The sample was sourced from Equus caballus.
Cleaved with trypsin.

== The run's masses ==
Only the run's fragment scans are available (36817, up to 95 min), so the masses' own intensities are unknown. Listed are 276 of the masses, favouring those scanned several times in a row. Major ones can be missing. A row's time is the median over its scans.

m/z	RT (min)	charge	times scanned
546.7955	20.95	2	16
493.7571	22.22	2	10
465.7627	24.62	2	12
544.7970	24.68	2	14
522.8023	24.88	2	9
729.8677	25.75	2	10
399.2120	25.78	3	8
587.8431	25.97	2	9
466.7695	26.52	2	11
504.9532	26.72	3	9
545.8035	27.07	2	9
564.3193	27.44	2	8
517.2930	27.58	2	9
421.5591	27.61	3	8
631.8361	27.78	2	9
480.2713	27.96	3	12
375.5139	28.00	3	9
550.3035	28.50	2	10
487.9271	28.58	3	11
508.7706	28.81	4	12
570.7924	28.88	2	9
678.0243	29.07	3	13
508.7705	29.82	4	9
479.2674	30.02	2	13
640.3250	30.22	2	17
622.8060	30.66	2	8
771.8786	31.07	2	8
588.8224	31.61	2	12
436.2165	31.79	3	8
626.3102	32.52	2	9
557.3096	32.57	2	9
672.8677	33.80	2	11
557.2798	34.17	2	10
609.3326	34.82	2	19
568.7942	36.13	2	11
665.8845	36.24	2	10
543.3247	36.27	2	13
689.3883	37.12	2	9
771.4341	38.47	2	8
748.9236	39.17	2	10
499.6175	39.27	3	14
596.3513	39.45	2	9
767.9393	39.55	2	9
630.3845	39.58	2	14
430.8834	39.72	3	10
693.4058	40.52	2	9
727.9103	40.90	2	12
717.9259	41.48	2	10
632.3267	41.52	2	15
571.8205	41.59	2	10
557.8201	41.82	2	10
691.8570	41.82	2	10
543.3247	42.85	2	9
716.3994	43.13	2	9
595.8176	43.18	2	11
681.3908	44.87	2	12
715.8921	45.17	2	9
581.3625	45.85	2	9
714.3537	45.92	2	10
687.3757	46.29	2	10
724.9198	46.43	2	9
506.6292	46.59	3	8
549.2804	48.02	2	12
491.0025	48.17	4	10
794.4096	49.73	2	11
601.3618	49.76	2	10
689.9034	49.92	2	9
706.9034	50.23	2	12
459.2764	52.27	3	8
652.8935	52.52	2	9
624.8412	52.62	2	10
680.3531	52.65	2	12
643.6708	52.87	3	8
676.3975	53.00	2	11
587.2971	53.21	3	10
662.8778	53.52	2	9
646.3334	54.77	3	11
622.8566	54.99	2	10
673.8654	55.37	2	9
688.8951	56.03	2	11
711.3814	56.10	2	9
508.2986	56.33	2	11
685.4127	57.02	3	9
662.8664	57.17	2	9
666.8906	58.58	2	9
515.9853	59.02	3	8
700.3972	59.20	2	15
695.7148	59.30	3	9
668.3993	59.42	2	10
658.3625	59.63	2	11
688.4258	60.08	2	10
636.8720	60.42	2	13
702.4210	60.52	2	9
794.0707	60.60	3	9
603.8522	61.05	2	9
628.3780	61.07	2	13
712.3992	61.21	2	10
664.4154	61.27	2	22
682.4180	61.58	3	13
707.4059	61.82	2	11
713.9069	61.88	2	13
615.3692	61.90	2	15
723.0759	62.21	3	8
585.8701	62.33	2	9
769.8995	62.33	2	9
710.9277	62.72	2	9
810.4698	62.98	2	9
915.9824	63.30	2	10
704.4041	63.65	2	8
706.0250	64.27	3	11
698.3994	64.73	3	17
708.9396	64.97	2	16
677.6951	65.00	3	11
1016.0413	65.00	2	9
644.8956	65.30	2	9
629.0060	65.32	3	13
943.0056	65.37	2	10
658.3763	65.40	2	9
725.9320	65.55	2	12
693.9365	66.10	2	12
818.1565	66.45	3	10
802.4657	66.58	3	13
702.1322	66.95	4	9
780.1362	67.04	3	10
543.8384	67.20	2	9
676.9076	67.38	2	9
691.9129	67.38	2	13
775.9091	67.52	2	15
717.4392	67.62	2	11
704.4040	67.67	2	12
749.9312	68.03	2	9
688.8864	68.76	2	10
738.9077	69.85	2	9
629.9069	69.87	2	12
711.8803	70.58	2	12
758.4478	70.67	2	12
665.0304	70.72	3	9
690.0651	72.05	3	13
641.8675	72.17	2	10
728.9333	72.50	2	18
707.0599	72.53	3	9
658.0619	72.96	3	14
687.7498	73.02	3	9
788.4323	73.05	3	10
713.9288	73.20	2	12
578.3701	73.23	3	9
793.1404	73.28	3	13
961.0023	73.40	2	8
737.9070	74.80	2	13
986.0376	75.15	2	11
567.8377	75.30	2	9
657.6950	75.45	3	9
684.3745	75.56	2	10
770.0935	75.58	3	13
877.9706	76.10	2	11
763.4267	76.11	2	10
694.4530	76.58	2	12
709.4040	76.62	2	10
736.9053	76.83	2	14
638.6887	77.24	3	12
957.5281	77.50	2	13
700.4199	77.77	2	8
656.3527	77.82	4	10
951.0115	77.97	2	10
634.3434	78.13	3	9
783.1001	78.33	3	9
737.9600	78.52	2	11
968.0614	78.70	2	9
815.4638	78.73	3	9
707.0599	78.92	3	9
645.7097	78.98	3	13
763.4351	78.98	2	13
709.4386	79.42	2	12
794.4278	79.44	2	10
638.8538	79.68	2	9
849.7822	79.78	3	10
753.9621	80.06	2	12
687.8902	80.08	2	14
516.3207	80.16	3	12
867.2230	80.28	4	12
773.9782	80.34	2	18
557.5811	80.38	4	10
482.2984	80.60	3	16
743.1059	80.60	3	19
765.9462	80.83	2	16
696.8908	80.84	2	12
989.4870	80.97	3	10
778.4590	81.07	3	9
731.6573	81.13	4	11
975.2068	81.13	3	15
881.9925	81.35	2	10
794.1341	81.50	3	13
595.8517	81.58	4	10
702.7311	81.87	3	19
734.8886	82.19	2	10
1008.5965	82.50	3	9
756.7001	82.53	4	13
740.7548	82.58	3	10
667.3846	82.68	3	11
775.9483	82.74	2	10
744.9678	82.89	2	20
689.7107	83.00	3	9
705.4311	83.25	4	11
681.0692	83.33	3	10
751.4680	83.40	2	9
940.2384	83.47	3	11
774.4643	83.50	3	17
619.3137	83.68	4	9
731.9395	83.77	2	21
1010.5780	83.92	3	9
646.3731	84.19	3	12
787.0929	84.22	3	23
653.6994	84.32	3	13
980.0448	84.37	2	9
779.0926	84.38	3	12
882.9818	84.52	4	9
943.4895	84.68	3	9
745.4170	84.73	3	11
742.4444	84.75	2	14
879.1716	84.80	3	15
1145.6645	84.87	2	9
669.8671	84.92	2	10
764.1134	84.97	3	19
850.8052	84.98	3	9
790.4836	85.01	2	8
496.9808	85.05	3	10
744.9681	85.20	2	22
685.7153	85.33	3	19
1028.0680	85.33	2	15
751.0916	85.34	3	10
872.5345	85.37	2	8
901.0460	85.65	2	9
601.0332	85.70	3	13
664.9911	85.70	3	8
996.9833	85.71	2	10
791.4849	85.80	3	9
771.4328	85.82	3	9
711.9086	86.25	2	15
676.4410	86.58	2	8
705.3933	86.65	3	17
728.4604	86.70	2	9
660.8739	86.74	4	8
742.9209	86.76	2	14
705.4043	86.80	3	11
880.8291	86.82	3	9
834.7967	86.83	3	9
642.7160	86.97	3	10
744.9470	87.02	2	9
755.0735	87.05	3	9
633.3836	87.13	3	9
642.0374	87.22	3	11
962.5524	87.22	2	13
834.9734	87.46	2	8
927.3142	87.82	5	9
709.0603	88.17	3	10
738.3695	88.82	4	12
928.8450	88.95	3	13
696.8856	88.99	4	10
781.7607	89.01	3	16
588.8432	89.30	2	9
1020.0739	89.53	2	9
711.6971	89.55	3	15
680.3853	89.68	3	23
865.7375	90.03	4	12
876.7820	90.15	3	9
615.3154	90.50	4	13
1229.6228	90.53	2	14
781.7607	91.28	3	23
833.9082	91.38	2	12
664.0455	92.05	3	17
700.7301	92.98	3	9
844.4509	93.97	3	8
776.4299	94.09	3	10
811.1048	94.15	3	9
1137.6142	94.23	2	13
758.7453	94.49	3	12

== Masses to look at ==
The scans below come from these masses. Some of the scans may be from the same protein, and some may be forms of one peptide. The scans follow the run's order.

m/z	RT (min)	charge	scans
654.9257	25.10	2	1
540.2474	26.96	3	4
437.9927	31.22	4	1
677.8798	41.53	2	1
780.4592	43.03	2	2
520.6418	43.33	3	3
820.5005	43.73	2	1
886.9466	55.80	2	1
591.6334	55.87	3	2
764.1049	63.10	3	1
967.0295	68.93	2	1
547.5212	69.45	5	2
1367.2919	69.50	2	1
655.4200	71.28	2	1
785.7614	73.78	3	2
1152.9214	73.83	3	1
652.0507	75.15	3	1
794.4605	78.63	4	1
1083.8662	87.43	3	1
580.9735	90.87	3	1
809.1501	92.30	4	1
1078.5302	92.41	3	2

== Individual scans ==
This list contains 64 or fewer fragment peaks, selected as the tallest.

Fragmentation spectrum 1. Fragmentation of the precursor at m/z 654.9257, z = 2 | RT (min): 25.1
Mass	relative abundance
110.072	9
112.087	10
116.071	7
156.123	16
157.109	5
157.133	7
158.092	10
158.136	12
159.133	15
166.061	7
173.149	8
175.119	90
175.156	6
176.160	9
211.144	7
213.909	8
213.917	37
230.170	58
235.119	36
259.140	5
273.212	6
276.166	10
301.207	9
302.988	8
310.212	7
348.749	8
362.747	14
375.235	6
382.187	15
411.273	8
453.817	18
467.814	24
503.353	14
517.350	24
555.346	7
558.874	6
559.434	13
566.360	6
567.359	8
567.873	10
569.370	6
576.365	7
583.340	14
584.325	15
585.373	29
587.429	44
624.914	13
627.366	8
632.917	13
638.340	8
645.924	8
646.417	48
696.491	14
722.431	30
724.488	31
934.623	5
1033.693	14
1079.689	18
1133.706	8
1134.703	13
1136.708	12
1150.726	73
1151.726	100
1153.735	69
Labelled peaks: {"175.12": "y1 +R", "276.17": "y2 +T", "375.24": "y3 +V", "585.37": "y5 +PL", "722.43": "y6 +H", "587.43": "b1 +[+229.1629]-K[+229.1629]", "724.49": "b2 +H", "934.62": "b4 +PL", "467.81": "b4^2", "1033.69": "b5 +V", "517.35": "b5^2", "567.87": "b6^2 +T", "157.11": "y1-18", "158.09": "y1-17", "259.14": "y2-17", "567.36": "y5-18", "558.87": "b6-18^2", "559.43": "a1", "696.49": "a2", "645.92": "p-18^2", "646.42": "p-17^2", "310.21": "int. PLV", "110.07": "imm H", "112.09": "imm R-17", "230.17": "intact tag"}
Top candidate: [+229.1629]-K[+229.1629]HPLVTR (confident, 99%)
Protein: Glycogen debranching enzyme (AGL, A8BQB4)

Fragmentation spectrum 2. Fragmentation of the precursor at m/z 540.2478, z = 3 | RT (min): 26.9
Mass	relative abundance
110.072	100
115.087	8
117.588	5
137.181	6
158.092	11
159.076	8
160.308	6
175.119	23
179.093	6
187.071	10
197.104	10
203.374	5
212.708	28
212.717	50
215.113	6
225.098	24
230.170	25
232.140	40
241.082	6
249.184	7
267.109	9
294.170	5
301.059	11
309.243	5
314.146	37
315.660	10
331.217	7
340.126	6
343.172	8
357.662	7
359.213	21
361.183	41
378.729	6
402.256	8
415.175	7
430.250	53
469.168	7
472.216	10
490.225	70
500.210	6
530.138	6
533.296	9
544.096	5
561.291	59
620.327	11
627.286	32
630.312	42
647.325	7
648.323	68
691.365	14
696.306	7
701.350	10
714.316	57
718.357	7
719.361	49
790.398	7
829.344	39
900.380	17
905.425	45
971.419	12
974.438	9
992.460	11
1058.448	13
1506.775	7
Labelled peaks: {"175.12": "y1 +R", "232.14": "y2 +G", "361.18": "y3 +E", "490.23": "y4 +E", "627.29": "y5 +H", "314.15": "y5^2", "714.32": "y6 +S", "357.66": "y6^2", "829.34": "y7 +D", "415.18": "y7^2", "900.38": "y8 +A", "971.42": "y9 +A", "1058.45": "y10 +S", "359.21": "b1 +[+229.1629]-E", "430.25": "b2 +A", "561.29": "b3 +M", "648.32": "b4 +S", "719.36": "b5 +A", "790.40": "b6 +A", "905.43": "b7 +D", "992.46": "b8 +S", "158.09": "y1-17", "215.11": "y2-17", "343.17": "y3-18", "472.22": "y4-18", "696.31": "y6-18", "630.31": "b4-18", "701.35": "b5-18", "974.44": "b8-18", "331.22": "a1", "402.26": "a2", "533.30": "a3", "620.33": "a4", "691.37": "a5", "159.08": "int. SA", "187.07": "int. AD", "197.10": "int. SH-28", "225.10": "int. SH", "267.11": "int. HE", "340.13": "int. DSH", "469.17": "int. DSHE", "110.07": "imm H", "230.17": "intact tag"}
Top candidate: [+229.1629]-EAMSAADSHEEGR (confident, 99%)
Protein: Glycogen debranching enzyme (AGL, A8BQB4)

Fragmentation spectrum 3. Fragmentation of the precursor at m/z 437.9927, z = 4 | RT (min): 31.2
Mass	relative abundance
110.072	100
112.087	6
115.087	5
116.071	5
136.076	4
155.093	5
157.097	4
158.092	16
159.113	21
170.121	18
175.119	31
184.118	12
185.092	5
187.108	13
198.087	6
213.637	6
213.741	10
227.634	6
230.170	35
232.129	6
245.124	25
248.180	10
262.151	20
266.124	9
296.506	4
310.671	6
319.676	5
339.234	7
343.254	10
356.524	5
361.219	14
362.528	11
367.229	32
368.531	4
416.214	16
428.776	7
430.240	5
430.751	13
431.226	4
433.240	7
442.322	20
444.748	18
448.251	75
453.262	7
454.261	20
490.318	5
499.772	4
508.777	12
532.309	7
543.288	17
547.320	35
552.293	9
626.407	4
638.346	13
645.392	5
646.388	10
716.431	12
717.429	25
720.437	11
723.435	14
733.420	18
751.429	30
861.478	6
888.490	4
Labelled peaks: {"175.12": "y1 +R", "262.15": "y2 +S", "361.22": "y3 +V", "448.25": "y4 +S", "547.32": "y5 +V", "646.39": "y6 +V", "733.42": "y7 +S", "861.48": "y8 +Q", "499.77": "y9^2 +H", "367.23": "b1 +[+229.1629]-H", "184.12": "b1^2", "454.26": "b2 +S", "227.63": "b2^2", "638.35": "b4 +PS", "319.68": "b4^2", "751.43": "b5 +I", "888.49": "b6 +H", "444.75": "b6^2", "508.78": "b7^2 +Q", "552.29": "b8^2 +S", "368.53": "b8^3", "158.09": "y1-17", "245.12": "y2-17", "430.24": "y4-18", "310.67": "b4-18^2", "543.29": "b8-18^2", "339.23": "a1", "723.44": "a5", "157.10": "int. SP-28", "159.11": "int. SV-28", "185.09": "int. SP", "187.11": "int. SV", "266.12": "int. HQ", "110.07": "imm H", "112.09": "imm R-17", "230.17": "intact tag"}
Top candidate: [+229.1629]-HSPSIHQSVVSVSR (confident, 99%)
Protein: Glycogen debranching enzyme (AGL, A8BQB4)

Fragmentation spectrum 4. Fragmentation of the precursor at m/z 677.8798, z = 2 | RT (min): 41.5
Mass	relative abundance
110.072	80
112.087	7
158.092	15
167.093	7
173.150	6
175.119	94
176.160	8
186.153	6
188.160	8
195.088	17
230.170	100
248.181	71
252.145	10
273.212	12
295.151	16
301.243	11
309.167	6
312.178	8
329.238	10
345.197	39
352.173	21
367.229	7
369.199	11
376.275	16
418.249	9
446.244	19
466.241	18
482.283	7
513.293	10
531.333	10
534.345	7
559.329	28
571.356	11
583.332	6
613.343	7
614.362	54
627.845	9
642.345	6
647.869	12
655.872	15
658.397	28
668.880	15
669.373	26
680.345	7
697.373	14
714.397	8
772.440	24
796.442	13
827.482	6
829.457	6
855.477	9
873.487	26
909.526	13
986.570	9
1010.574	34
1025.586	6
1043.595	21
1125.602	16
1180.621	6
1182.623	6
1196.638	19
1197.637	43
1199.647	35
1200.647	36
Labelled peaks: {"175.12": "y1 +R", "312.18": "y2 +H", "369.20": "y3 +G", "482.28": "y4 +I", "583.33": "y5 +T", "697.37": "y6 +N", "796.44": "y7 +V", "909.53": "y8 +L", "1010.57": "y9 +T", "345.20": "b1 +[+229.1629]-D", "446.24": "b2 +T", "559.33": "b3 +L", "658.40": "b4 +V", "772.44": "b5 +N", "873.49": "b6 +T", "986.57": "b7 +I", "1043.60": "b8 +G", "158.09": "y1-17", "295.15": "y2-17", "352.17": "y3-17", "680.35": "y6-17", "855.48": "b6-18", "1025.59": "b8-18", "418.25": "a2", "531.33": "a3", "668.88": "p-18^2", "669.37": "p-17^2", "167.09": "int. GH-28", "195.09": "int. GH", "110.07": "imm H", "112.09": "imm R-17", "230.17": "intact tag"}
Top candidate: [+229.1629]-DTLVNTIGHR (confident, 99%)
Protein: Enoyl-CoA delta isomerase 1, mitochondrial (ECI1, A0A9L0T0L9)

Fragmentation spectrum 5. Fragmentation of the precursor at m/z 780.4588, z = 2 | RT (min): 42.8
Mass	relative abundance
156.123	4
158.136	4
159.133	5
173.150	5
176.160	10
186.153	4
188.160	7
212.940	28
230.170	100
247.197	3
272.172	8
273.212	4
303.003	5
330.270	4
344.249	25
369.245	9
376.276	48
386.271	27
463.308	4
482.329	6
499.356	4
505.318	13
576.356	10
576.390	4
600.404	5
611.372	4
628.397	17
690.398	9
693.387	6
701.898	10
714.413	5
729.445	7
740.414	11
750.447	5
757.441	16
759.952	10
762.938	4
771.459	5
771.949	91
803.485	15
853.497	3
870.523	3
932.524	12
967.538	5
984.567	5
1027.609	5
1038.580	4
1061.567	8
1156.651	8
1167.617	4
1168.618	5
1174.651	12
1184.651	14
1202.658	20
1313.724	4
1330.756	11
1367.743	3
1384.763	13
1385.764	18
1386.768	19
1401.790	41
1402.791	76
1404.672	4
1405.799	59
Labelled peaks: {"376.28": "y1 +K[+229.1629]", "505.32": "y2 +E", "576.36": "y3 +A", "690.40": "y4 +N", "803.49": "y5 +L", "932.52": "y6 +E", "1061.57": "y7 +E", "1174.65": "y8 +I", "386.27": "b1 +[+229.1629]-R", "499.36": "b2 +I", "628.40": "b3 +E", "757.44": "b4 +E", "870.52": "b5 +L", "984.57": "b6 +N", "1184.65": "b8 +AE", "1156.65": "y8-18", "482.33": "b2-17", "611.37": "b3-17", "740.41": "b4-17", "853.50": "b5-17", "967.54": "b6-17", "1038.58": "b7-17", "1167.62": "b8-17", "600.40": "a3", "729.45": "a4", "771.46": "p-18^2", "771.95": "p-17^2", "230.17": "intact tag", "1168.62": "b8-17 isotope"}
Top candidate: [+229.1629]-RIEELNAEK[+229.1629] (confident, 99%)
Protein: Glycogen debranching enzyme (AGL, A8BQB4)

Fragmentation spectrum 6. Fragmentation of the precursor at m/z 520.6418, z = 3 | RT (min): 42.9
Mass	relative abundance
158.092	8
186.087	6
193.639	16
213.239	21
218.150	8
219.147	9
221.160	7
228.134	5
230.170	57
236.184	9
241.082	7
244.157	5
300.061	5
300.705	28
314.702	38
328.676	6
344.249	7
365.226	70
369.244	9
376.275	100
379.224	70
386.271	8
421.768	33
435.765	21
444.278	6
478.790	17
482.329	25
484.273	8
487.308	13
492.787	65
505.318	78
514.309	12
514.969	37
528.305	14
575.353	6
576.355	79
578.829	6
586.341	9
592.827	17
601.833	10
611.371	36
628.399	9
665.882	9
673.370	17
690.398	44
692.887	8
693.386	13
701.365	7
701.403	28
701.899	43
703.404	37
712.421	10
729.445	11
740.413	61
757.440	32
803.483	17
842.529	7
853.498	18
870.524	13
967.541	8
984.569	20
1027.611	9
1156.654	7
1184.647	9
Same neutral mass as scan 5, in a different charge state and at about the same time. Recurring here: that scan's b5, b6, b8, y1, y2, y3, y4 and y5.
Labelled peaks: {"376.28": "y1 +K[+229.1629]", "505.32": "y2 +E", "576.36": "y3 +A", "690.40": "y4 +N", "803.48": "y5 +L", "386.27": "b1 +[+229.1629]-R", "193.64": "b1^2", "628.40": "b3 +IE", "314.70": "b3^2", "757.44": "b4 +E", "379.22": "b4^2", "870.52": "b5 +L", "435.77": "b5^2", "984.57": "b6 +N", "492.79": "b6^2", "528.31": "b7^2 +A", "1184.65": "b8 +E", "592.83": "b8^2", "487.31": "y2-18", "244.16": "y2-18^2", "673.37": "y4-17", "578.83": "y8-18^2", "482.33": "b2-17", "611.37": "b3-17", "740.41": "b4-17", "853.50": "b5-17", "967.54": "b6-17", "484.27": "b6-17^2", "729.45": "a4", "842.53": "a5", "1156.65": "a8", "514.97": "p-17^3", "158.09": "int. NA-28", "186.09": "int. NA", "228.13": "int. LN", "230.17": "intact tag"}
Top candidate: [+229.1629]-RIEELNAEK[+229.1629] (confident, 99%)
Protein: Glycogen debranching enzyme (AGL, A8BQB4)

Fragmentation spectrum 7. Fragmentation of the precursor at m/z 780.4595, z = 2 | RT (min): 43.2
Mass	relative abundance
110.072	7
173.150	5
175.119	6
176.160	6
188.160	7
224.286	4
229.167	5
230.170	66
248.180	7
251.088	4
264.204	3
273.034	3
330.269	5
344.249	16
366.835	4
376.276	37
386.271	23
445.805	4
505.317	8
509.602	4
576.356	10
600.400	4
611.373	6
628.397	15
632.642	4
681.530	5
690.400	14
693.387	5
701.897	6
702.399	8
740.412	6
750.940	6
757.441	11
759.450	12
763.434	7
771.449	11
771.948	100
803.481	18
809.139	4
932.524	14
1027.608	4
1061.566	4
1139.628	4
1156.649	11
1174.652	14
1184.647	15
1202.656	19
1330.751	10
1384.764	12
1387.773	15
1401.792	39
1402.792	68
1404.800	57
The same neutral mass as scan 6, at another charge and at about the same time. Shared peaks include that scan's b3, b4, b8, y1, y2, y3, y4 and y5.
Labelled peaks: {"376.28": "y1 +K[+229.1629]", "505.32": "y2 +E", "576.36": "y3 +A", "690.40": "y4 +N", "803.48": "y5 +L", "932.52": "y6 +E", "1061.57": "y7 +E", "1174.65": "y8 +I", "386.27": "b1 +[+229.1629]-R", "628.40": "b3 +IE", "757.44": "b4 +E", "1184.65": "b8", "1156.65": "y8-18", "611.37": "b3-17", "740.41": "b4-17", "600.40": "a3", "771.45": "p-18^2", "771.95": "p-17^2", "230.17": "intact tag"}
Top candidate: [+229.1629]-RIEELNAEK[+229.1629] (confident, 99%)
Protein: Glycogen debranching enzyme (AGL, A8BQB4)

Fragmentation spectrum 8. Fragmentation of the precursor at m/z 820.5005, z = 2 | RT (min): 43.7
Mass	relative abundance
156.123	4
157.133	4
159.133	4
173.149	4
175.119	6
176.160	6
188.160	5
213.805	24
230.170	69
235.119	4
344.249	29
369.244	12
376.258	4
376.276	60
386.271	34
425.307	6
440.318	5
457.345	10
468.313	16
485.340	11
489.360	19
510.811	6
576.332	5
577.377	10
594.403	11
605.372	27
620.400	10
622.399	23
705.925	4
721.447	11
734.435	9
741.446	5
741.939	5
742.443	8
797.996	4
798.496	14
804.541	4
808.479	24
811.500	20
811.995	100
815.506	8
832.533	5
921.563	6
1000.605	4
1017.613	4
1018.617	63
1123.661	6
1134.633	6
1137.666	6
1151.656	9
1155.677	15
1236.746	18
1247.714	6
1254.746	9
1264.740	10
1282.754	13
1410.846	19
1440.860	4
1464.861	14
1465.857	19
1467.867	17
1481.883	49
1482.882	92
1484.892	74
Labelled peaks: {"376.28": "y1 +K[+229.1629]", "489.36": "y2 +I", "620.40": "y3 +M", "721.45": "y4 +T", "808.48": "y5 +S", "921.56": "y6 +I", "1018.62": "y7 +P", "1155.68": "y8 +H", "1254.75": "y9 +V", "386.27": "b1 +[+229.1629]-R", "485.34": "b2 +V", "622.40": "b3 +H", "832.53": "b5 +PI", "510.81": "b7^2 +ST", "1151.66": "b8 +M", "576.33": "b8^2", "1264.74": "b9 +I", "1000.61": "y7-18", "1137.67": "y8-18", "468.31": "b2-17", "605.37": "b3-17", "815.51": "b5-17", "1134.63": "b8-17", "1247.71": "b9-17", "457.35": "a2", "594.40": "a3", "804.54": "a5", "1123.66": "a8", "1236.75": "a9", "811.50": "p-18^2", "812.00": "p-17^2", "235.12": "int. HP", "230.17": "intact tag"}
Top candidate: [+229.1629]-RVHPISTMIK[+229.1629] (confident, 99%)
Protein: L-lactate dehydrogenase (LDHA, A0A9L0S7B8)

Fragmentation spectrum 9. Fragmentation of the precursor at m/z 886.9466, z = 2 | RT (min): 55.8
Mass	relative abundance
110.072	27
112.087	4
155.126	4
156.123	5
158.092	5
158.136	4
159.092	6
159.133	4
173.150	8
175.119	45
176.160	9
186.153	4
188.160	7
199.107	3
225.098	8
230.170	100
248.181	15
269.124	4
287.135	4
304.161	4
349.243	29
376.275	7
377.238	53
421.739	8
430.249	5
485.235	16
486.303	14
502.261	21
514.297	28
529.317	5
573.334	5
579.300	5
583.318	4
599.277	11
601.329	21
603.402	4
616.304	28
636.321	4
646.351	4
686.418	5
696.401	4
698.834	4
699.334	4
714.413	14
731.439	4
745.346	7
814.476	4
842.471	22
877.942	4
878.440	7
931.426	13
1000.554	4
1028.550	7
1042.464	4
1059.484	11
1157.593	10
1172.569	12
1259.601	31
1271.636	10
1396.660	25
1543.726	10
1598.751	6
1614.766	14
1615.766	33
Labelled peaks: {"175.12": "y1 +R", "304.16": "y2 +E", "502.26": "y4 +PT", "616.30": "y5 +N", "745.35": "y6 +E", "931.43": "y7 +W", "1059.48": "y8 +Q", "1172.57": "y9 +L", "1259.60": "y10 +S", "1396.66": "y11 +H", "698.83": "y11^2", "377.24": "b1 +[+229.1629]-F", "514.30": "b2 +H", "601.33": "b3 +S", "714.41": "b4 +L", "842.47": "b5 +Q", "1028.55": "b6 +W", "1157.59": "b7 +E", "579.30": "b7^2", "1271.64": "b8 +N", "636.32": "b8^2", "158.09": "y1-17", "287.14": "y2-17", "485.24": "y4-17", "599.28": "y5-17", "1042.46": "y8-17", "583.32": "b3-18", "696.40": "b4-18", "349.24": "a1", "486.30": "a2", "573.33": "a3", "686.42": "a4", "814.48": "a5", "1000.55": "a6", "877.94": "p-18^2", "878.44": "p-17^2", "199.11": "int. PT", "225.10": "int. HS", "110.07": "imm H", "112.09": "imm R-17", "159.09": "imm W", "230.17": "intact tag", "699.33": "y11^2 isotope"}
Top candidate: [+229.1629]-FHSLQWENPTER (confident, 99%)
Protein: Glycogen debranching enzyme (AGL, A8BQB4)

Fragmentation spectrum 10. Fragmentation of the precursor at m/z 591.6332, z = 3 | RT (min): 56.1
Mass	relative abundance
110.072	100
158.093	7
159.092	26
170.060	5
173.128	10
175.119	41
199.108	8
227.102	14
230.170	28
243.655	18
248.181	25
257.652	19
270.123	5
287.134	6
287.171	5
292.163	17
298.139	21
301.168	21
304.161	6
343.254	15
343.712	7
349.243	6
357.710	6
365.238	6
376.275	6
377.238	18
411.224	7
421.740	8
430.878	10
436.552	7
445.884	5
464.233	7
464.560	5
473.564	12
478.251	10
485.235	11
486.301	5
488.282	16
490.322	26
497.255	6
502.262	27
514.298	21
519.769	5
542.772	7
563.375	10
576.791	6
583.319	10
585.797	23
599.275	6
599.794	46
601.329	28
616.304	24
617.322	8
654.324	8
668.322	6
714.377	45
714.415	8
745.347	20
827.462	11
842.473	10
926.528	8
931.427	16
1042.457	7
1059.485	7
The same neutral mass as scan 9, in a different charge state and at about the same time. Recurring here: that scan's b5, y1, y2, y4, y5, y6, y7 and y8.
Labelled peaks: {"175.12": "y1 +R", "304.16": "y2 +E", "502.26": "y4 +PT", "616.30": "y5 +N", "745.35": "y6 +E", "931.43": "y7 +W", "1059.49": "y8 +Q", "377.24": "b1 +[+229.1629]-F", "514.30": "b2 +H", "257.65": "b2^2", "601.33": "b3 +S", "301.17": "b3^2", "714.42": "b4 +L", "357.71": "b4^2", "842.47": "b5 +Q", "421.74": "b5^2", "158.09": "y1-17", "287.13": "y2-17", "485.24": "y4-17", "599.28": "y5-17", "1042.46": "y8-17", "583.32": "b3-18", "292.16": "b3-18^2", "349.24": "a1", "486.30": "a2", "199.11": "int. PT", "110.07": "imm H", "159.09": "imm W", "230.17": "intact tag"}
Top candidate: [+229.1629]-FHSLQWENPTER (confident, 99%)
Protein: Glycogen debranching enzyme (AGL, A8BQB4)

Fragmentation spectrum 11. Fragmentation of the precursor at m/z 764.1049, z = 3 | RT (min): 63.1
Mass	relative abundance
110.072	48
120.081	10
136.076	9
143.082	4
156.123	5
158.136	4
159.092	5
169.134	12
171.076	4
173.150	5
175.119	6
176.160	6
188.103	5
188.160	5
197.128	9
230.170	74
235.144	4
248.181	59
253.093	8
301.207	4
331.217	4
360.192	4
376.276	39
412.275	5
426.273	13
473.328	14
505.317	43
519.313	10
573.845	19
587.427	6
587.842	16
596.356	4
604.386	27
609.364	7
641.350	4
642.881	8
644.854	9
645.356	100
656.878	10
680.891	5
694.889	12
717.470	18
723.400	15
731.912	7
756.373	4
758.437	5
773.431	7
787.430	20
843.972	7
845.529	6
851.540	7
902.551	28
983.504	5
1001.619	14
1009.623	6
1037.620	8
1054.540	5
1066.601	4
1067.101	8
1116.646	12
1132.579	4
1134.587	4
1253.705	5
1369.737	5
Labelled peaks: {"376.28": "y1 +K[+229.1629]", "505.32": "y2 +E", "604.39": "y3 +V", "717.47": "y4 +L", "845.53": "y5 +Q", "902.55": "y6 +G", "1001.62": "y7 +V", "1116.65": "y8 +D", "1253.71": "y9 +H", "587.43": "b1 +[+229.1629]-K[+229.1629]", "851.54": "b3 +YT", "426.27": "b3^2", "1037.62": "b4 +W", "519.31": "b4^2", "587.84": "b5^2 +H", "645.36": "b6^2 +D", "694.89": "b7^2 +V", "723.40": "b8^2 +G", "787.43": "b9^2 +Q", "843.97": "b10^2 +L", "1009.62": "a4", "758.44": "p-17^3", "253.09": "int. HD", "110.07": "imm H", "136.08": "imm Y", "159.09": "imm W", "230.17": "intact tag"}
Top candidate: [+229.1629]-K[+229.1629]YTWHDVGQLVEK[+229.1629] (confident, 99%)
Protein: Glycogen debranching enzyme (AGL, A8BQB4)
Probable second peptide in the scan: [+229.1629]-TFYDNLAPK[+229.1629], 2+, precursor 763.93. Ions: y2 473.33, b3 641.35, b4 756.37, b6 983.50, b7 1054.54

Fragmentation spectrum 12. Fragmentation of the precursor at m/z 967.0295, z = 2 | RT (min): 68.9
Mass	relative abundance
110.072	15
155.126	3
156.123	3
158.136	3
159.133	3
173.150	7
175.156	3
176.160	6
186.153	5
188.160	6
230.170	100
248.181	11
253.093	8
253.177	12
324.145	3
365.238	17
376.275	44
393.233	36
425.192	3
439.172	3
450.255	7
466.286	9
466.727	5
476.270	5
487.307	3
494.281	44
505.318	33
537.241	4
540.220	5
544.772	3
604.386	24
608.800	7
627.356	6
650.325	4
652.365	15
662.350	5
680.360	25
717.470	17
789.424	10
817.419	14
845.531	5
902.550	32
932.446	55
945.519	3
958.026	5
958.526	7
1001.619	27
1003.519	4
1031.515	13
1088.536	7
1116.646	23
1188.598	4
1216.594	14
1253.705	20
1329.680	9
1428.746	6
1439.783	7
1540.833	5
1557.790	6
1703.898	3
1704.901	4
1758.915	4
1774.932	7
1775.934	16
Compared with scan 11, this peptide measures about 357.25 Da lighter. The peaks in common include scan 11's y2, y3, y4, y5, y6, y7, y8 and y9. Moved by the same mass, divided by the ion's charge: that scan's b3 to 494.28 (b2 here), b4 to 680.36 (b3 here), b8^2 to 544.77 (b7^2 here), b9^2 to 608.80 (b8^2 here).
Labelled peaks: {"376.28": "y1 +K[+229.1629]", "505.32": "y2 +E", "604.39": "y3 +V", "717.47": "y4 +L", "845.53": "y5 +Q", "902.55": "y6 +G", "1001.62": "y7 +V", "1116.65": "y8 +D", "1253.71": "y9 +H", "627.36": "y9^2", "1439.78": "y10 +W", "1540.83": "y11 +T", "393.23": "b1 +[+229.1629]-Y", "494.28": "b2 +T", "680.36": "b3 +W", "817.42": "b4 +H", "932.45": "b5 +D", "1031.52": "b6 +V", "1088.54": "b7 +G", "544.77": "b7^2", "1216.59": "b8 +Q", "608.80": "b8^2", "1329.68": "b9 +L", "1428.75": "b10 +V", "1557.79": "b11 +E", "487.31": "y2-18", "476.27": "b2-18", "662.35": "b3-18", "365.24": "a1", "466.29": "a2", "652.37": "a3", "789.42": "a4", "1003.52": "a6", "1188.60": "a8", "958.03": "p-18^2", "958.53": "p-17^2", "253.09": "int. HD", "324.15": "int. WH", "425.19": "int. TWH", "439.17": "int. WHD", "540.22": "int. TWHD", "110.07": "imm H", "230.17": "intact tag"}
Top candidate: [+229.1629]-YTWHDVGQLVEK[+229.1629] (confident, 99%)
Protein: Glycogen debranching enzyme (AGL, A8BQB4)

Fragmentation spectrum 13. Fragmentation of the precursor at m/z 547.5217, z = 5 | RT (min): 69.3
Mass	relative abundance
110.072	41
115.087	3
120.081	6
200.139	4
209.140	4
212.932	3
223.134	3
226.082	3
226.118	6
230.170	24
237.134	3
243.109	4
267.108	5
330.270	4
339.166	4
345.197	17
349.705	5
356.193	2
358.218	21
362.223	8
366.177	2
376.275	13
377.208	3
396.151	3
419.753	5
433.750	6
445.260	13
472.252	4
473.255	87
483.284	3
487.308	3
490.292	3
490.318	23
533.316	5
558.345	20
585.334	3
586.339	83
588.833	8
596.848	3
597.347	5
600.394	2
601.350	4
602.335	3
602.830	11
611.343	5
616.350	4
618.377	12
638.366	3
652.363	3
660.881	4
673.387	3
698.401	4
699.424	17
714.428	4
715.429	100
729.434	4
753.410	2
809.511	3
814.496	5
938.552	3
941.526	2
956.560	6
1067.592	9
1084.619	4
Labelled peaks: {"376.28": "y1 +K[+229.1629]", "490.32": "y2 +N", "618.38": "y3 +Q", "715.43": "y4 +P", "358.22": "y4^2", "814.50": "y5 +V", "345.20": "b1 +[+229.1629]-D", "473.26": "b2 +Q", "586.34": "b3 +L", "699.42": "b4 +I", "941.53": "b6 +QN", "601.35": "y3-17", "698.40": "y4-17", "349.71": "y4-17^2", "445.26": "a2", "558.35": "a3", "209.14": "int. HV-28", "226.12": "int. PQ", "237.13": "int. HV", "243.11": "int. QN", "267.11": "int. EH", "356.19": "int. IQN", "366.18": "int. EHV", "396.15": "int. EEH", "487.31": "int. K[+229.1629]E", "600.39": "int. LK[+229.1629]E", "616.35": "int. K[+229.1629]EE", "729.43": "int. LK[+229.1629]EE", "753.41": "int. K[+229.1629]EEH", "110.07": "imm H", "230.17": "intact tag"}
Top candidate: [+229.1629]-DQLIQNLLK[+229.1629]EEHVPQNK[+229.1629] (confident, 99%)
Protein: L-lactate dehydrogenase (LDHA, A0A9L0S7B8)

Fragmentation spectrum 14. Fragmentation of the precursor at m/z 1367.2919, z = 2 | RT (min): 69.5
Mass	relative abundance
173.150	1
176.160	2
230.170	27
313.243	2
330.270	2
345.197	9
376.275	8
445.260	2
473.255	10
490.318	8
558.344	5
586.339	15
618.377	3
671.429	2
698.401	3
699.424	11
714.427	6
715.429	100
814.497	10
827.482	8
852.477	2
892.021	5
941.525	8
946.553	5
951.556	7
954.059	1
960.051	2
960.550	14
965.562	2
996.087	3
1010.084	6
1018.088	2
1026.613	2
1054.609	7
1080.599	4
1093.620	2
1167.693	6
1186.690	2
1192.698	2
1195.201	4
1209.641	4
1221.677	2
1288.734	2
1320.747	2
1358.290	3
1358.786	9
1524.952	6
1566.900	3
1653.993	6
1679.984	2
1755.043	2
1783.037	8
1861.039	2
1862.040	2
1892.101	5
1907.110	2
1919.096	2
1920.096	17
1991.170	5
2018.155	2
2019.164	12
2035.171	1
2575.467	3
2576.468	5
Same neutral mass as scan 13, in a different charge state and at about the same time. Recurring here: that scan's b3, b4, b6, y1, y2, y3, y4 and y5.
Labelled peaks: {"376.28": "y1 +K[+229.1629]", "490.32": "y2 +N", "618.38": "y3 +Q", "715.43": "y4 +P", "814.50": "y5 +V", "951.56": "y6 +H", "1080.60": "y7 +E", "1209.64": "y8 +E", "1566.90": "y9 +K[+229.1629]", "1679.98": "y10 +L", "1907.11": "y12 +NL", "954.06": "y12^2", "2035.17": "y13 +Q", "1018.09": "y13^2", "1195.20": "y16^2 +QLI", "345.20": "b1 +[+229.1629]-D", "473.26": "b2 +Q", "586.34": "b3 +L", "699.42": "b4 +I", "827.48": "b5 +Q", "941.53": "b6 +N", "1054.61": "b7 +L", "1167.69": "b8 +L", "1524.95": "b9 +K[+229.1629]", "1653.99": "b10 +E", "1783.04": "b11 +E", "892.02": "b11^2", "1920.10": "b12 +H", "960.55": "b12^2", "2019.16": "b13 +V", "1010.08": "b13^2", "698.40": "y4-17", "2018.16": "y13-17", "1186.69": "y16-17^2", "445.26": "a2", "558.34": "a3", "671.43": "a4", "1026.61": "a7", "1755.04": "a11", "1892.10": "a12", "1991.17": "a13", "1358.29": "p-18^2", "1358.79": "p-17^2", "230.17": "intact tag"}
Top candidate: [+229.1629]-DQLIQNLLK[+229.1629]EEHVPQNK[+229.1629] (confident, 99%)
Protein: L-lactate dehydrogenase (LDHA, A0A9L0S7B8)

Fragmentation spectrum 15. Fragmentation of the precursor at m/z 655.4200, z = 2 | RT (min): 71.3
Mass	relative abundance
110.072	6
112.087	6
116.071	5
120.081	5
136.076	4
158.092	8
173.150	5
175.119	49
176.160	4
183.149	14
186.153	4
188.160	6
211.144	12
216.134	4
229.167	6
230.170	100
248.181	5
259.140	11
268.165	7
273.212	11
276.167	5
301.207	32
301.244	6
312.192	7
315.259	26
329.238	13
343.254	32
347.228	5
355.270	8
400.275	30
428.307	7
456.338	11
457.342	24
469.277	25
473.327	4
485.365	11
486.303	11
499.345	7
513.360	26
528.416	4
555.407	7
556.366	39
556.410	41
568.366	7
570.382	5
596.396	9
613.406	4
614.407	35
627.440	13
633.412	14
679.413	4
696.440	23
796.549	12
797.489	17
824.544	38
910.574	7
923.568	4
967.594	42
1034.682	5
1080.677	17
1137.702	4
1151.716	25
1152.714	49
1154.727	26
Labelled peaks: {"175.12": "y1 +R", "276.17": "y2 +T", "486.30": "y4 +PL", "696.44": "y6 +PL", "797.49": "y7 +T", "910.57": "y8 +I", "967.59": "y9 +G", "343.25": "b1 +[+229.1629]-L", "400.28": "b2 +G", "513.36": "b3 +I", "614.41": "b4 +T", "824.54": "b6 +PL", "1034.68": "b8 +PL", "158.09": "y1-17", "259.14": "y2-17", "469.28": "y4-17", "679.41": "y6-17", "596.40": "b4-18", "315.26": "a1", "485.37": "a3", "796.55": "a6", "183.15": "int. PL-28", "211.14": "int. PL", "312.19": "int. ITP", "112.09": "imm R-17", "230.17": "intact tag"}
Top candidate: [+229.1629]-LGITPLPLTR (confident, 99%)
Protein: Microtubule associated protein 1S (MAP1S, F7CBN7)

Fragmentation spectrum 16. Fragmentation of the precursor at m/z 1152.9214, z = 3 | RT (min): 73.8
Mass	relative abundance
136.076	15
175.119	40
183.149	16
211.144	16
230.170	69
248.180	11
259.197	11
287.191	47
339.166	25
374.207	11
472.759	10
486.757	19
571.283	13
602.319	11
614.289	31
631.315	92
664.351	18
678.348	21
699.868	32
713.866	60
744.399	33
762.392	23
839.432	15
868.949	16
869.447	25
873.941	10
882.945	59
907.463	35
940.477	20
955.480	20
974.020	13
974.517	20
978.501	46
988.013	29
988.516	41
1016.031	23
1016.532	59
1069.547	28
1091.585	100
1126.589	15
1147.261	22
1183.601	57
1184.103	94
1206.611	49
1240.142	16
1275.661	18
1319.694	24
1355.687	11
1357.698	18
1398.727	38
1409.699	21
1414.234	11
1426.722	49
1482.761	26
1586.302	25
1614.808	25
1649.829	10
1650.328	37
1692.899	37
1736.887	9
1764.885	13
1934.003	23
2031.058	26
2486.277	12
Labelled peaks: {"175.12": "y1 +R", "631.32": "y7", "744.40": "y8 +L", "907.46": "y9 +Y", "978.50": "y10 +A", "1091.59": "y11 +L", "1206.61": "y12 +D", "1319.69": "y13 +L", "1482.76": "y14 +Y", "1692.90": "y16 +PI", "1934.00": "y19 +PGS", "2031.06": "y20 +P", "1016.03": "y20^2", "287.19": "b1 +[+229.1629]-G", "486.76": "b9^2", "1126.59": "b11 +PG", "1355.69": "b14 +ASA", "678.35": "b14^2", "1426.72": "b15 +A", "713.87": "b15^2", "762.39": "b16^2 +P", "839.43": "b18^2 +PG", "1764.89": "b19 +S", "882.95": "b19^2", "988.01": "b21^2 +PI", "1183.60": "b24^2 +YLD", "1240.14": "b25^2 +L", "1275.66": "b26^2 +A", "614.29": "y7-17", "955.48": "b9-17", "1409.70": "b15-17", "873.94": "b19-18^2", "259.20": "a1", "1398.73": "a15", "1736.89": "a19", "1147.26": "p-17^3", "183.15": "int. PI-28", "211.14": "int. PI", "339.17": "int. PPGS", "374.21": "int. PIY", "602.32": "int. PIYLD", "136.08": "imm Y", "230.17": "intact tag", "988.52": "b21^2 isotope", "1184.10": "b24^2 isotope"}
Top candidate: [+229.1629]-GPSGSGGSRPGASAAPPGSPIYLDLAYLPSGGSAR (confident, 99%)
Protein: Microtubule associated protein 1S (MAP1S, F7CBN7)

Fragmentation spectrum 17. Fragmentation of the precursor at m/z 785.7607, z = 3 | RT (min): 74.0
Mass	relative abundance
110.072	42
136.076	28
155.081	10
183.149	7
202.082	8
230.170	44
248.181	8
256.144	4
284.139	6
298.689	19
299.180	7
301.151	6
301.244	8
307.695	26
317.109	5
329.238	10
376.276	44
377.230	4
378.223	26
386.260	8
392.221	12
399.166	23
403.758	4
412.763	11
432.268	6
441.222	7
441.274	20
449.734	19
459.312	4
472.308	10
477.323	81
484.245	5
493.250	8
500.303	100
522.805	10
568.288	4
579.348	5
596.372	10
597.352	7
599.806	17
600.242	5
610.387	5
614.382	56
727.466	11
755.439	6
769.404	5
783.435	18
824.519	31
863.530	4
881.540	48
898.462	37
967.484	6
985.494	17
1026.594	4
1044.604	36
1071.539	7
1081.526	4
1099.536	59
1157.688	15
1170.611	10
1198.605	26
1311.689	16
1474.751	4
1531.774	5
Labelled peaks: {"376.28": "y1 +K[+229.1629]", "477.32": "y2 +T", "614.38": "y3 +H", "307.70": "y3^2", "727.47": "y4 +L", "824.52": "y5 +P", "412.76": "y5^2", "881.54": "y6 +G", "441.27": "y6^2", "1044.60": "y7 +Y", "522.81": "y7^2", "1157.69": "y8 +L", "579.35": "y8^2", "329.24": "b1 +[+229.1629]-V", "386.26": "b2 +G", "500.30": "b3 +N", "597.35": "b4 +P", "783.44": "b5 +W", "898.46": "b6 +D", "985.49": "b7 +S", "1099.54": "b8 +N", "1198.61": "b9 +V", "1311.69": "b10 +L", "1474.75": "b11 +Y", "1531.77": "b12 +G", "459.31": "y2-18", "596.37": "y3-18", "298.69": "y3-18^2", "299.18": "y3-17^2", "403.76": "y5-18^2", "863.53": "y6-18", "432.27": "y6-18^2", "1026.59": "y7-18", "967.48": "b7-18", "1081.53": "b8-18", "301.24": "a1", "472.31": "a3", "755.44": "a5", "1071.54": "a8", "1170.61": "a9", "155.08": "int. GP", "202.08": "int. SN", "256.14": "int. PW-28", "284.14": "int. PW", "301.15": "int. SNV", "317.11": "int. DSN", "399.17": "int. PWD", "600.24": "int. PWDSN", "110.07": "imm H", "136.08": "imm Y", "230.17": "intact tag"}
Top candidate: [+229.1629]-VGNPWDSNVLYGPLHTK[+229.1629] (confident, 99%)
Protein: Alpha-aminoadipic semialdehyde dehydrogenase (ALDH7A1, A0A9L0R3Y5)

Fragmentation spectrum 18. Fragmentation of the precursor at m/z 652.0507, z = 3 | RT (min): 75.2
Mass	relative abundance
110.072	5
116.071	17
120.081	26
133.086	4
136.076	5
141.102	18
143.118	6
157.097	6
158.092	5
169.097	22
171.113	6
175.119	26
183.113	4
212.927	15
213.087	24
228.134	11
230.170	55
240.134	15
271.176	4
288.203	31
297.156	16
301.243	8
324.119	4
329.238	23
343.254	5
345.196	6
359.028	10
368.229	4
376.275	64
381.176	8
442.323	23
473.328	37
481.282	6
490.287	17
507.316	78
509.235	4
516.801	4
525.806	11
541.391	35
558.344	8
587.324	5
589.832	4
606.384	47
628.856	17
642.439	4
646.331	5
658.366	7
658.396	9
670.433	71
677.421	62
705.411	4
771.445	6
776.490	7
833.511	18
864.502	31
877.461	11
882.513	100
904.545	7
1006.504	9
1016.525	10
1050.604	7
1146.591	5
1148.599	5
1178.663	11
Labelled peaks: {"376.28": "y1 +K[+229.1629]", "507.32": "y2 +M", "606.38": "y3 +V", "677.42": "y4 +A", "776.49": "y5 +V", "833.51": "y6 +G", "904.55": "y7 +A", "329.24": "b1 +[+229.1629]-V", "442.32": "b2 +L", "541.39": "b3 +V", "670.43": "b4 +E", "882.51": "b6 +PD", "1050.60": "b8 +PA", "1178.66": "b10 +AG", "490.29": "y2-17", "864.50": "b6-18", "301.24": "a1", "642.44": "a4", "141.10": "int. PA-28", "143.12": "int. VA-28", "157.10": "int. GV", "169.10": "int. PA", "171.11": "int. VA", "213.09": "int. PD", "228.13": "int. AGV", "240.13": "int. PAA", "297.16": "int. PAAG", "381.18": "int. PDPA", "509.24": "int. PDPAAG", "230.17": "intact tag"}
Top candidate: [+229.1629]-VLVEPDPAAGVAVMK[+229.1629] (confident, 99%)
Protein: Enoyl-CoA delta isomerase 1, mitochondrial (ECI1, A0A9L0T0L9)

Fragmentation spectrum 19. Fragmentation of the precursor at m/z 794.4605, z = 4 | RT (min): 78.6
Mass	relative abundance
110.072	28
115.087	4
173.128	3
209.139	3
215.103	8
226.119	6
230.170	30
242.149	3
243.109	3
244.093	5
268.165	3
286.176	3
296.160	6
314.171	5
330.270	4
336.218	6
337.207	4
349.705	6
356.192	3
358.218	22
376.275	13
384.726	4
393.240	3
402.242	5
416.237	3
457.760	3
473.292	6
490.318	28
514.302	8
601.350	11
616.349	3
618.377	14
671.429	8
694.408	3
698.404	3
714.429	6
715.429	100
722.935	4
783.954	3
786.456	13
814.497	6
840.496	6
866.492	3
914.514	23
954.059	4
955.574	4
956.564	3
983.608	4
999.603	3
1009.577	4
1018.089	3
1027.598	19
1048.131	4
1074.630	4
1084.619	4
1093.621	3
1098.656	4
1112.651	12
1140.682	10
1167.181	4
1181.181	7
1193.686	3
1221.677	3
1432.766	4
Compared with scan 13, this peptide measures about 441.24 Da heavier. The peaks in common include that scan's y1, y2, y3, y4, y4^2 and y5. Moved by the same mass: scan 13's b1 to 786.46 (b5 here), b2 to 914.51 (b6 here), b3 to 1027.60 (b7 here), b4 to 1140.68 (b8 here).
Labelled peaks: {"376.28": "y1 +K[+229.1629]", "490.32": "y2 +N", "618.38": "y3 +Q", "715.43": "y4 +P", "358.22": "y4^2", "814.50": "y5 +V", "783.95": "y9^2", "840.50": "y10^2 +L", "954.06": "y12^2 +NL", "1018.09": "y13^2 +Q", "1074.63": "y14^2 +I", "215.10": "b2 +[+42.0106]-AT", "314.17": "b3 +V", "671.43": "b4 +K[+229.1629]", "336.22": "b4^2", "786.46": "b5 +D", "914.51": "b6 +Q", "457.76": "b6^2", "1027.60": "b7 +L", "514.30": "b7^2", "1140.68": "b8 +I", "983.61": "b13^2", "1048.13": "b14^2 +E", "1112.65": "b15^2 +E", "1181.18": "b16^2 +H", "473.29": "y2-17", "601.35": "y3-17", "698.40": "y4-17", "349.71": "y4-17^2", "296.16": "b3-18", "384.73": "b5-18^2", "286.18": "a3", "999.60": "a7", "226.12": "int. PQ", "242.15": "int. QL", "243.11": "int. QN", "244.09": "int. DQ", "356.19": "int. IQN", "616.35": "int. K[+229.1629]EE", "714.43": "int. K[+229.1629]DQL", "110.07": "imm H", "230.17": "intact tag"}
Top candidate: [+42.0106]-ATVK[+229.1629]DQLIQNLLK[+229.1629]EEHVPQNK[+229.1629] (confident, 99%)
Protein: L-lactate dehydrogenase (LDHA, A0A9L0S7B8)

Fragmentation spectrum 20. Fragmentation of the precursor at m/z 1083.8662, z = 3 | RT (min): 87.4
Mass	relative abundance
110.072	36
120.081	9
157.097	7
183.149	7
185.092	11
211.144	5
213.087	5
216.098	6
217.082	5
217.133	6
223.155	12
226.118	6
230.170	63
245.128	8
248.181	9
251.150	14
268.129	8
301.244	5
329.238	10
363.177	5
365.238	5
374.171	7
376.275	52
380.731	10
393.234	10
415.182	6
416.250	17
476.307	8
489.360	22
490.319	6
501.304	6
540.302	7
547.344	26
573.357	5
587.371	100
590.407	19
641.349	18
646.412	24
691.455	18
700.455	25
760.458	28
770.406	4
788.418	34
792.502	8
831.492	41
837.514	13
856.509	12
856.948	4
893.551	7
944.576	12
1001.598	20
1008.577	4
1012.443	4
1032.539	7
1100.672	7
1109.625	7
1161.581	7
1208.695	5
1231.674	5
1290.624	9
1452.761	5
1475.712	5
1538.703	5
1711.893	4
Labelled peaks: {"376.28": "y1 +K[+229.1629]", "490.32": "y2 +N", "587.37": "y3 +P", "700.46": "y4 +L", "837.51": "y5 +H", "1711.89": "y13", "393.23": "b1 +[+229.1629]-Y", "540.30": "b2 +F", "641.35": "b3 +T", "788.42": "b4 +F", "1032.54": "b6 +PF", "1161.58": "b7 +E", "1290.62": "b8 +E", "1538.70": "b10 +M[+15.9949]T", "770.41": "b4-18", "365.24": "a1", "374.17": "int. PFE", "415.18": "int. PSTE", "110.07": "imm H", "120.08": "imm F", "230.17": "intact tag"}
Top candidate: [+229.1629]-YFTFPFEEM[+15.9949]TPSTEESMIHLPNK[+229.1629] (probable, 85%) / [+229.1629]-YFTFPFEEMTPSTEESM[+15.9949]IHLPNK[+229.1629] (unlikely, 10%)
The doubt is over which residue is modified.
Protein: Glycogen debranching enzyme (AGL, A8BQB4)

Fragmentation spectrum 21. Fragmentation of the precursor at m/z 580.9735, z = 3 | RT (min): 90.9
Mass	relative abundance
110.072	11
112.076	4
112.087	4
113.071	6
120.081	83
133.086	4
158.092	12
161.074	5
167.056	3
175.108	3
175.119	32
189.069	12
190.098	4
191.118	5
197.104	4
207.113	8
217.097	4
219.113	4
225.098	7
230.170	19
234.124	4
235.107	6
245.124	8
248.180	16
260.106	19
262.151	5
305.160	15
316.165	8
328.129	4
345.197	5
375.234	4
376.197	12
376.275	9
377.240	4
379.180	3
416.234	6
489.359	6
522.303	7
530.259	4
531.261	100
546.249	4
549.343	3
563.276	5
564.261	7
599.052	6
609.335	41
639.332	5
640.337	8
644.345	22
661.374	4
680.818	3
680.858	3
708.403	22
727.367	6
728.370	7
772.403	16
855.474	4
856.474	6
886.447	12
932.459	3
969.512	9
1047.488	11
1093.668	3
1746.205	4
Labelled peaks: {"175.12": "y1 +R", "262.15": "y2 +S", "375.23": "y3 +I", "522.30": "y4 +F", "609.34": "y5 +S", "708.40": "y6 +V", "855.47": "y7 +F", "969.51": "y8 +N", "345.20": "b1 +[+229.1629]-D", "416.23": "b2 +A", "531.26": "b3 +D", "644.35": "b4 +I", "772.40": "b5 +Q", "886.45": "b6 +N", "158.09": "y1-17", "245.12": "y2-17", "207.11": "int. SF-28", "217.10": "int. SF-18", "235.11": "int. SF", "112.09": "imm R-17", "120.08": "imm F", "230.17": "intact tag"}
Top candidate: [+229.1629]-DADIQNFVSFISR (confident, 99%)
Protein: Enoyl-CoA delta isomerase 1, mitochondrial (ECI1, A0A9L0T0L9)

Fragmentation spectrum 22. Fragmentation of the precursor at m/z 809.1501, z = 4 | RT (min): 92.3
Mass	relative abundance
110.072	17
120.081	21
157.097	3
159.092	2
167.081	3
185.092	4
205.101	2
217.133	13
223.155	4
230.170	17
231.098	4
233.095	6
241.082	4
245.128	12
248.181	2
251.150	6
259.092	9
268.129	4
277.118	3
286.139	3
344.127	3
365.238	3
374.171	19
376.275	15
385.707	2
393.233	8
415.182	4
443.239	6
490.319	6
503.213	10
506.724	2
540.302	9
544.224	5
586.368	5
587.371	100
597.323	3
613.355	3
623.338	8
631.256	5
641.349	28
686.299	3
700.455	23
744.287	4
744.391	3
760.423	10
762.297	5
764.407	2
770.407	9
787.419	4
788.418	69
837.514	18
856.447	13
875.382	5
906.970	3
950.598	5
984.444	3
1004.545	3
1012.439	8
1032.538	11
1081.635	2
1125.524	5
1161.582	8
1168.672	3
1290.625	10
Relative to scan 20, the neutral mass is about 16.01 Da lighter. Shared peaks include scan 20's b6, b7, b8, y1, y2, y3, y4 and y5.
Labelled peaks: {"376.28": "y1 +K[+229.1629]", "490.32": "y2 +N", "587.37": "y3 +P", "700.46": "y4 +L", "837.51": "y5 +H", "950.60": "y6 +I", "1081.64": "y7 +M", "1168.67": "y8 +S", "764.41": "y11^2 +TEE", "856.45": "y13^2 +PS", "906.97": "y14^2 +T", "393.23": "b1 +[+229.1629]-Y", "540.30": "b2 +F", "641.35": "b3 +T", "788.42": "b4 +F", "1032.54": "b6 +PF", "1161.58": "b7 +E", "1290.63": "b8 +E", "623.34": "b3-18", "770.41": "b4-18", "365.24": "a1", "613.36": "a3", "760.42": "a4", "1004.55": "a6", "157.10": "int. PS-28", "167.08": "int. PS-18", "185.09": "int. PS", "205.10": "int. MT-28", "217.13": "int. FP-28", "223.16": "int. IH-28", "231.10": "int. TE", "233.10": "int. MT", "241.08": "int. EE-18", "245.13": "int. FP", "251.15": "int. IH", "259.09": "int. EE", "268.13": "int. TPS-18", "277.12": "int. FE", "286.14": "int. TPS", "374.17": "int. PFE", "415.18": "int. PSTE", "503.21": "int. PFEE", "544.22": "int. PSTEE", "631.26": "int. PSTEES", "110.07": "imm H", "120.08": "imm F", "230.17": "intact tag"}
Top candidate: [+229.1629]-YFTFPFEEMTPSTEESMIHLPNK[+229.1629] (confident, 99%)
Protein: Glycogen debranching enzyme (AGL, A8BQB4)

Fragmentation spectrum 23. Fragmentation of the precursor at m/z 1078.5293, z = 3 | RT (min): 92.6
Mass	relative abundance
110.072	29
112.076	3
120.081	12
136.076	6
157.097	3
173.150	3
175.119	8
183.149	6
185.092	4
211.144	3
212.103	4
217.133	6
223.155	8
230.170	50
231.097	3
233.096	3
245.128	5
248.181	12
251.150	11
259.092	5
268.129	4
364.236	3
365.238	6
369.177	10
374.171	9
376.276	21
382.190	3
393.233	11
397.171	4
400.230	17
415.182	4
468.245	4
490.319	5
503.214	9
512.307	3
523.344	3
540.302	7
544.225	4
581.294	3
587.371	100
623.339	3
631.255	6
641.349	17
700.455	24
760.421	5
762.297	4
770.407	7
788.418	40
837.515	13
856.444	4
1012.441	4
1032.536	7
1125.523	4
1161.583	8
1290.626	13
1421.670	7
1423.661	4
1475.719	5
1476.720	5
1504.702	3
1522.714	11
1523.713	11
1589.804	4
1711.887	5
Same neutral mass as scan 22, in a different charge state and at about the same time. Shared peaks include scan 22's b7, b8, y1, y2, y3, y4, y5 and y13^2.
Labelled peaks: {"376.28": "y1 +K[+229.1629]", "490.32": "y2 +N", "587.37": "y3 +P", "700.46": "y4 +L", "837.52": "y5 +H", "1711.89": "y13", "856.44": "y13^2", "393.23": "b1 +[+229.1629]-Y", "540.30": "b2 +F", "641.35": "b3 +T", "788.42": "b4 +F", "1032.54": "b6 +PF", "1161.58": "b7 +E", "1290.63": "b8 +E", "1421.67": "b9 +M", "1522.71": "b10 +T", "623.34": "b3-18", "770.41": "b4-18", "1504.70": "b10-18", "365.24": "a1", "512.31": "a2", "760.42": "a4", "157.10": "int. PS-28", "183.15": "int. LP-28", "185.09": "int. PS", "211.14": "int. LP", "212.10": "int. PN", "217.13": "int. FP-28", "223.16": "int. IH-28", "231.10": "int. TE", "233.10": "int. MT", "245.13": "int. FP", "251.15": "int. IH", "259.09": "int. EE", "364.24": "int. IHL", "374.17": "int. PFE", "382.19": "int. MIH", "415.18": "int. PSTE", "503.21": "int. PFEE", "544.23": "int. PSTEE", "631.26": "int. PSTEES", "110.07": "imm H", "120.08": "imm F", "136.08": "imm Y", "230.17": "intact tag", "1523.71": "b10 isotope"}
Top candidate: [+229.1629]-YFTFPFEEMTPSTEESMIHLPNK[+229.1629] (confident, 99%)
Protein: Glycogen debranching enzyme (AGL, A8BQB4)

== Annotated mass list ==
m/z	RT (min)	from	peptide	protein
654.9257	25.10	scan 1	[+229.1629]-K[+229.1629]HPLVTR	AGL
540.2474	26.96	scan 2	[+229.1629]-EAMSAADSHEEGR	AGL
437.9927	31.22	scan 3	[+229.1629]-HSPSIHQSVVSVSR	AGL
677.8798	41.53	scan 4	[+229.1629]-DTLVNTIGHR	ECI1
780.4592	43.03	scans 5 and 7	[+229.1629]-RIEELNAEK[+229.1629]	AGL
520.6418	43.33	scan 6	[+229.1629]-RIEELNAEK[+229.1629]	AGL
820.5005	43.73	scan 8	[+229.1629]-RVHPISTMIK[+229.1629]	LDHA
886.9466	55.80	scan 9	[+229.1629]-FHSLQWENPTER	AGL
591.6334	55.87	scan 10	[+229.1629]-FHSLQWENPTER	AGL
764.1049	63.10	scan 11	[+229.1629]-K[+229.1629]YTWHDVGQLVEK[+229.1629]	AGL
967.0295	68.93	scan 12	[+229.1629]-YTWHDVGQLVEK[+229.1629]	AGL
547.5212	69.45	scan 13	[+229.1629]-DQLIQNLLK[+229.1629]EEHVPQNK[+229.1629]	LDHA
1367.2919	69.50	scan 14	[+229.1629]-DQLIQNLLK[+229.1629]EEHVPQNK[+229.1629]	LDHA
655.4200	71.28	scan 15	[+229.1629]-LGITPLPLTR	MAP1S
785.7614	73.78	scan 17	[+229.1629]-VGNPWDSNVLYGPLHTK[+229.1629]	ALDH7A1
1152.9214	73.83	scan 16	[+229.1629]-GPSGSGGSRPGASAAPPGSPIYLDLAYLPSGGSAR	MAP1S
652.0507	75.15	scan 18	[+229.1629]-VLVEPDPAAGVAVMK[+229.1629]	ECI1
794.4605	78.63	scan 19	[+42.0106]-ATVK[+229.1629]DQLIQNLLK[+229.1629]EEHVPQNK[+229.1629]	LDHA
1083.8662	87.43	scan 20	[+229.1629]-YFTFPFEEM[+15.9949]TPSTEESMIHLPNK[+229.1629] (site uncertain)	AGL
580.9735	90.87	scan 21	[+229.1629]-DADIQNFVSFISR	ECI1
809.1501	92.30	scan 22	[+229.1629]-YFTFPFEEMTPSTEESMIHLPNK[+229.1629]	AGL
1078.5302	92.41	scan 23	[+229.1629]-YFTFPFEEMTPSTEESMIHLPNK[+229.1629]	AGL

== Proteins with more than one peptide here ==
- Scans 1, 2, 3, 5, 6, 7, 9, 10, 11, 12, 20, 22 and 23: 8 peptides of Glycogen debranching enzyme (AGL, A8BQB4). These scans cover residues 62-73, 191-203, 378-386, 423-452, 580-592 and 736-749 of its 1533 residues.
- Scans 4, 18 and 21: 3 peptides of Enoyl-CoA delta isomerase 1, mitochondrial (ECI1, A0A9L0T0L9). These scans cover residues 231-245, 375-384 and 455-467 of its 486 residues.
- Scans 8, 13, 14 and 19: 3 peptides of L-lactate dehydrogenase (LDHA, A0A9L0S7B8). These scans cover residues 96-116 and 363-372 of its 426 residues.
- Scans 15 and 16: 2 peptides of Microtubule associated protein 1S (MAP1S, F7CBN7). These scans cover residues 363-372 and 925-959 of its 1057 residues.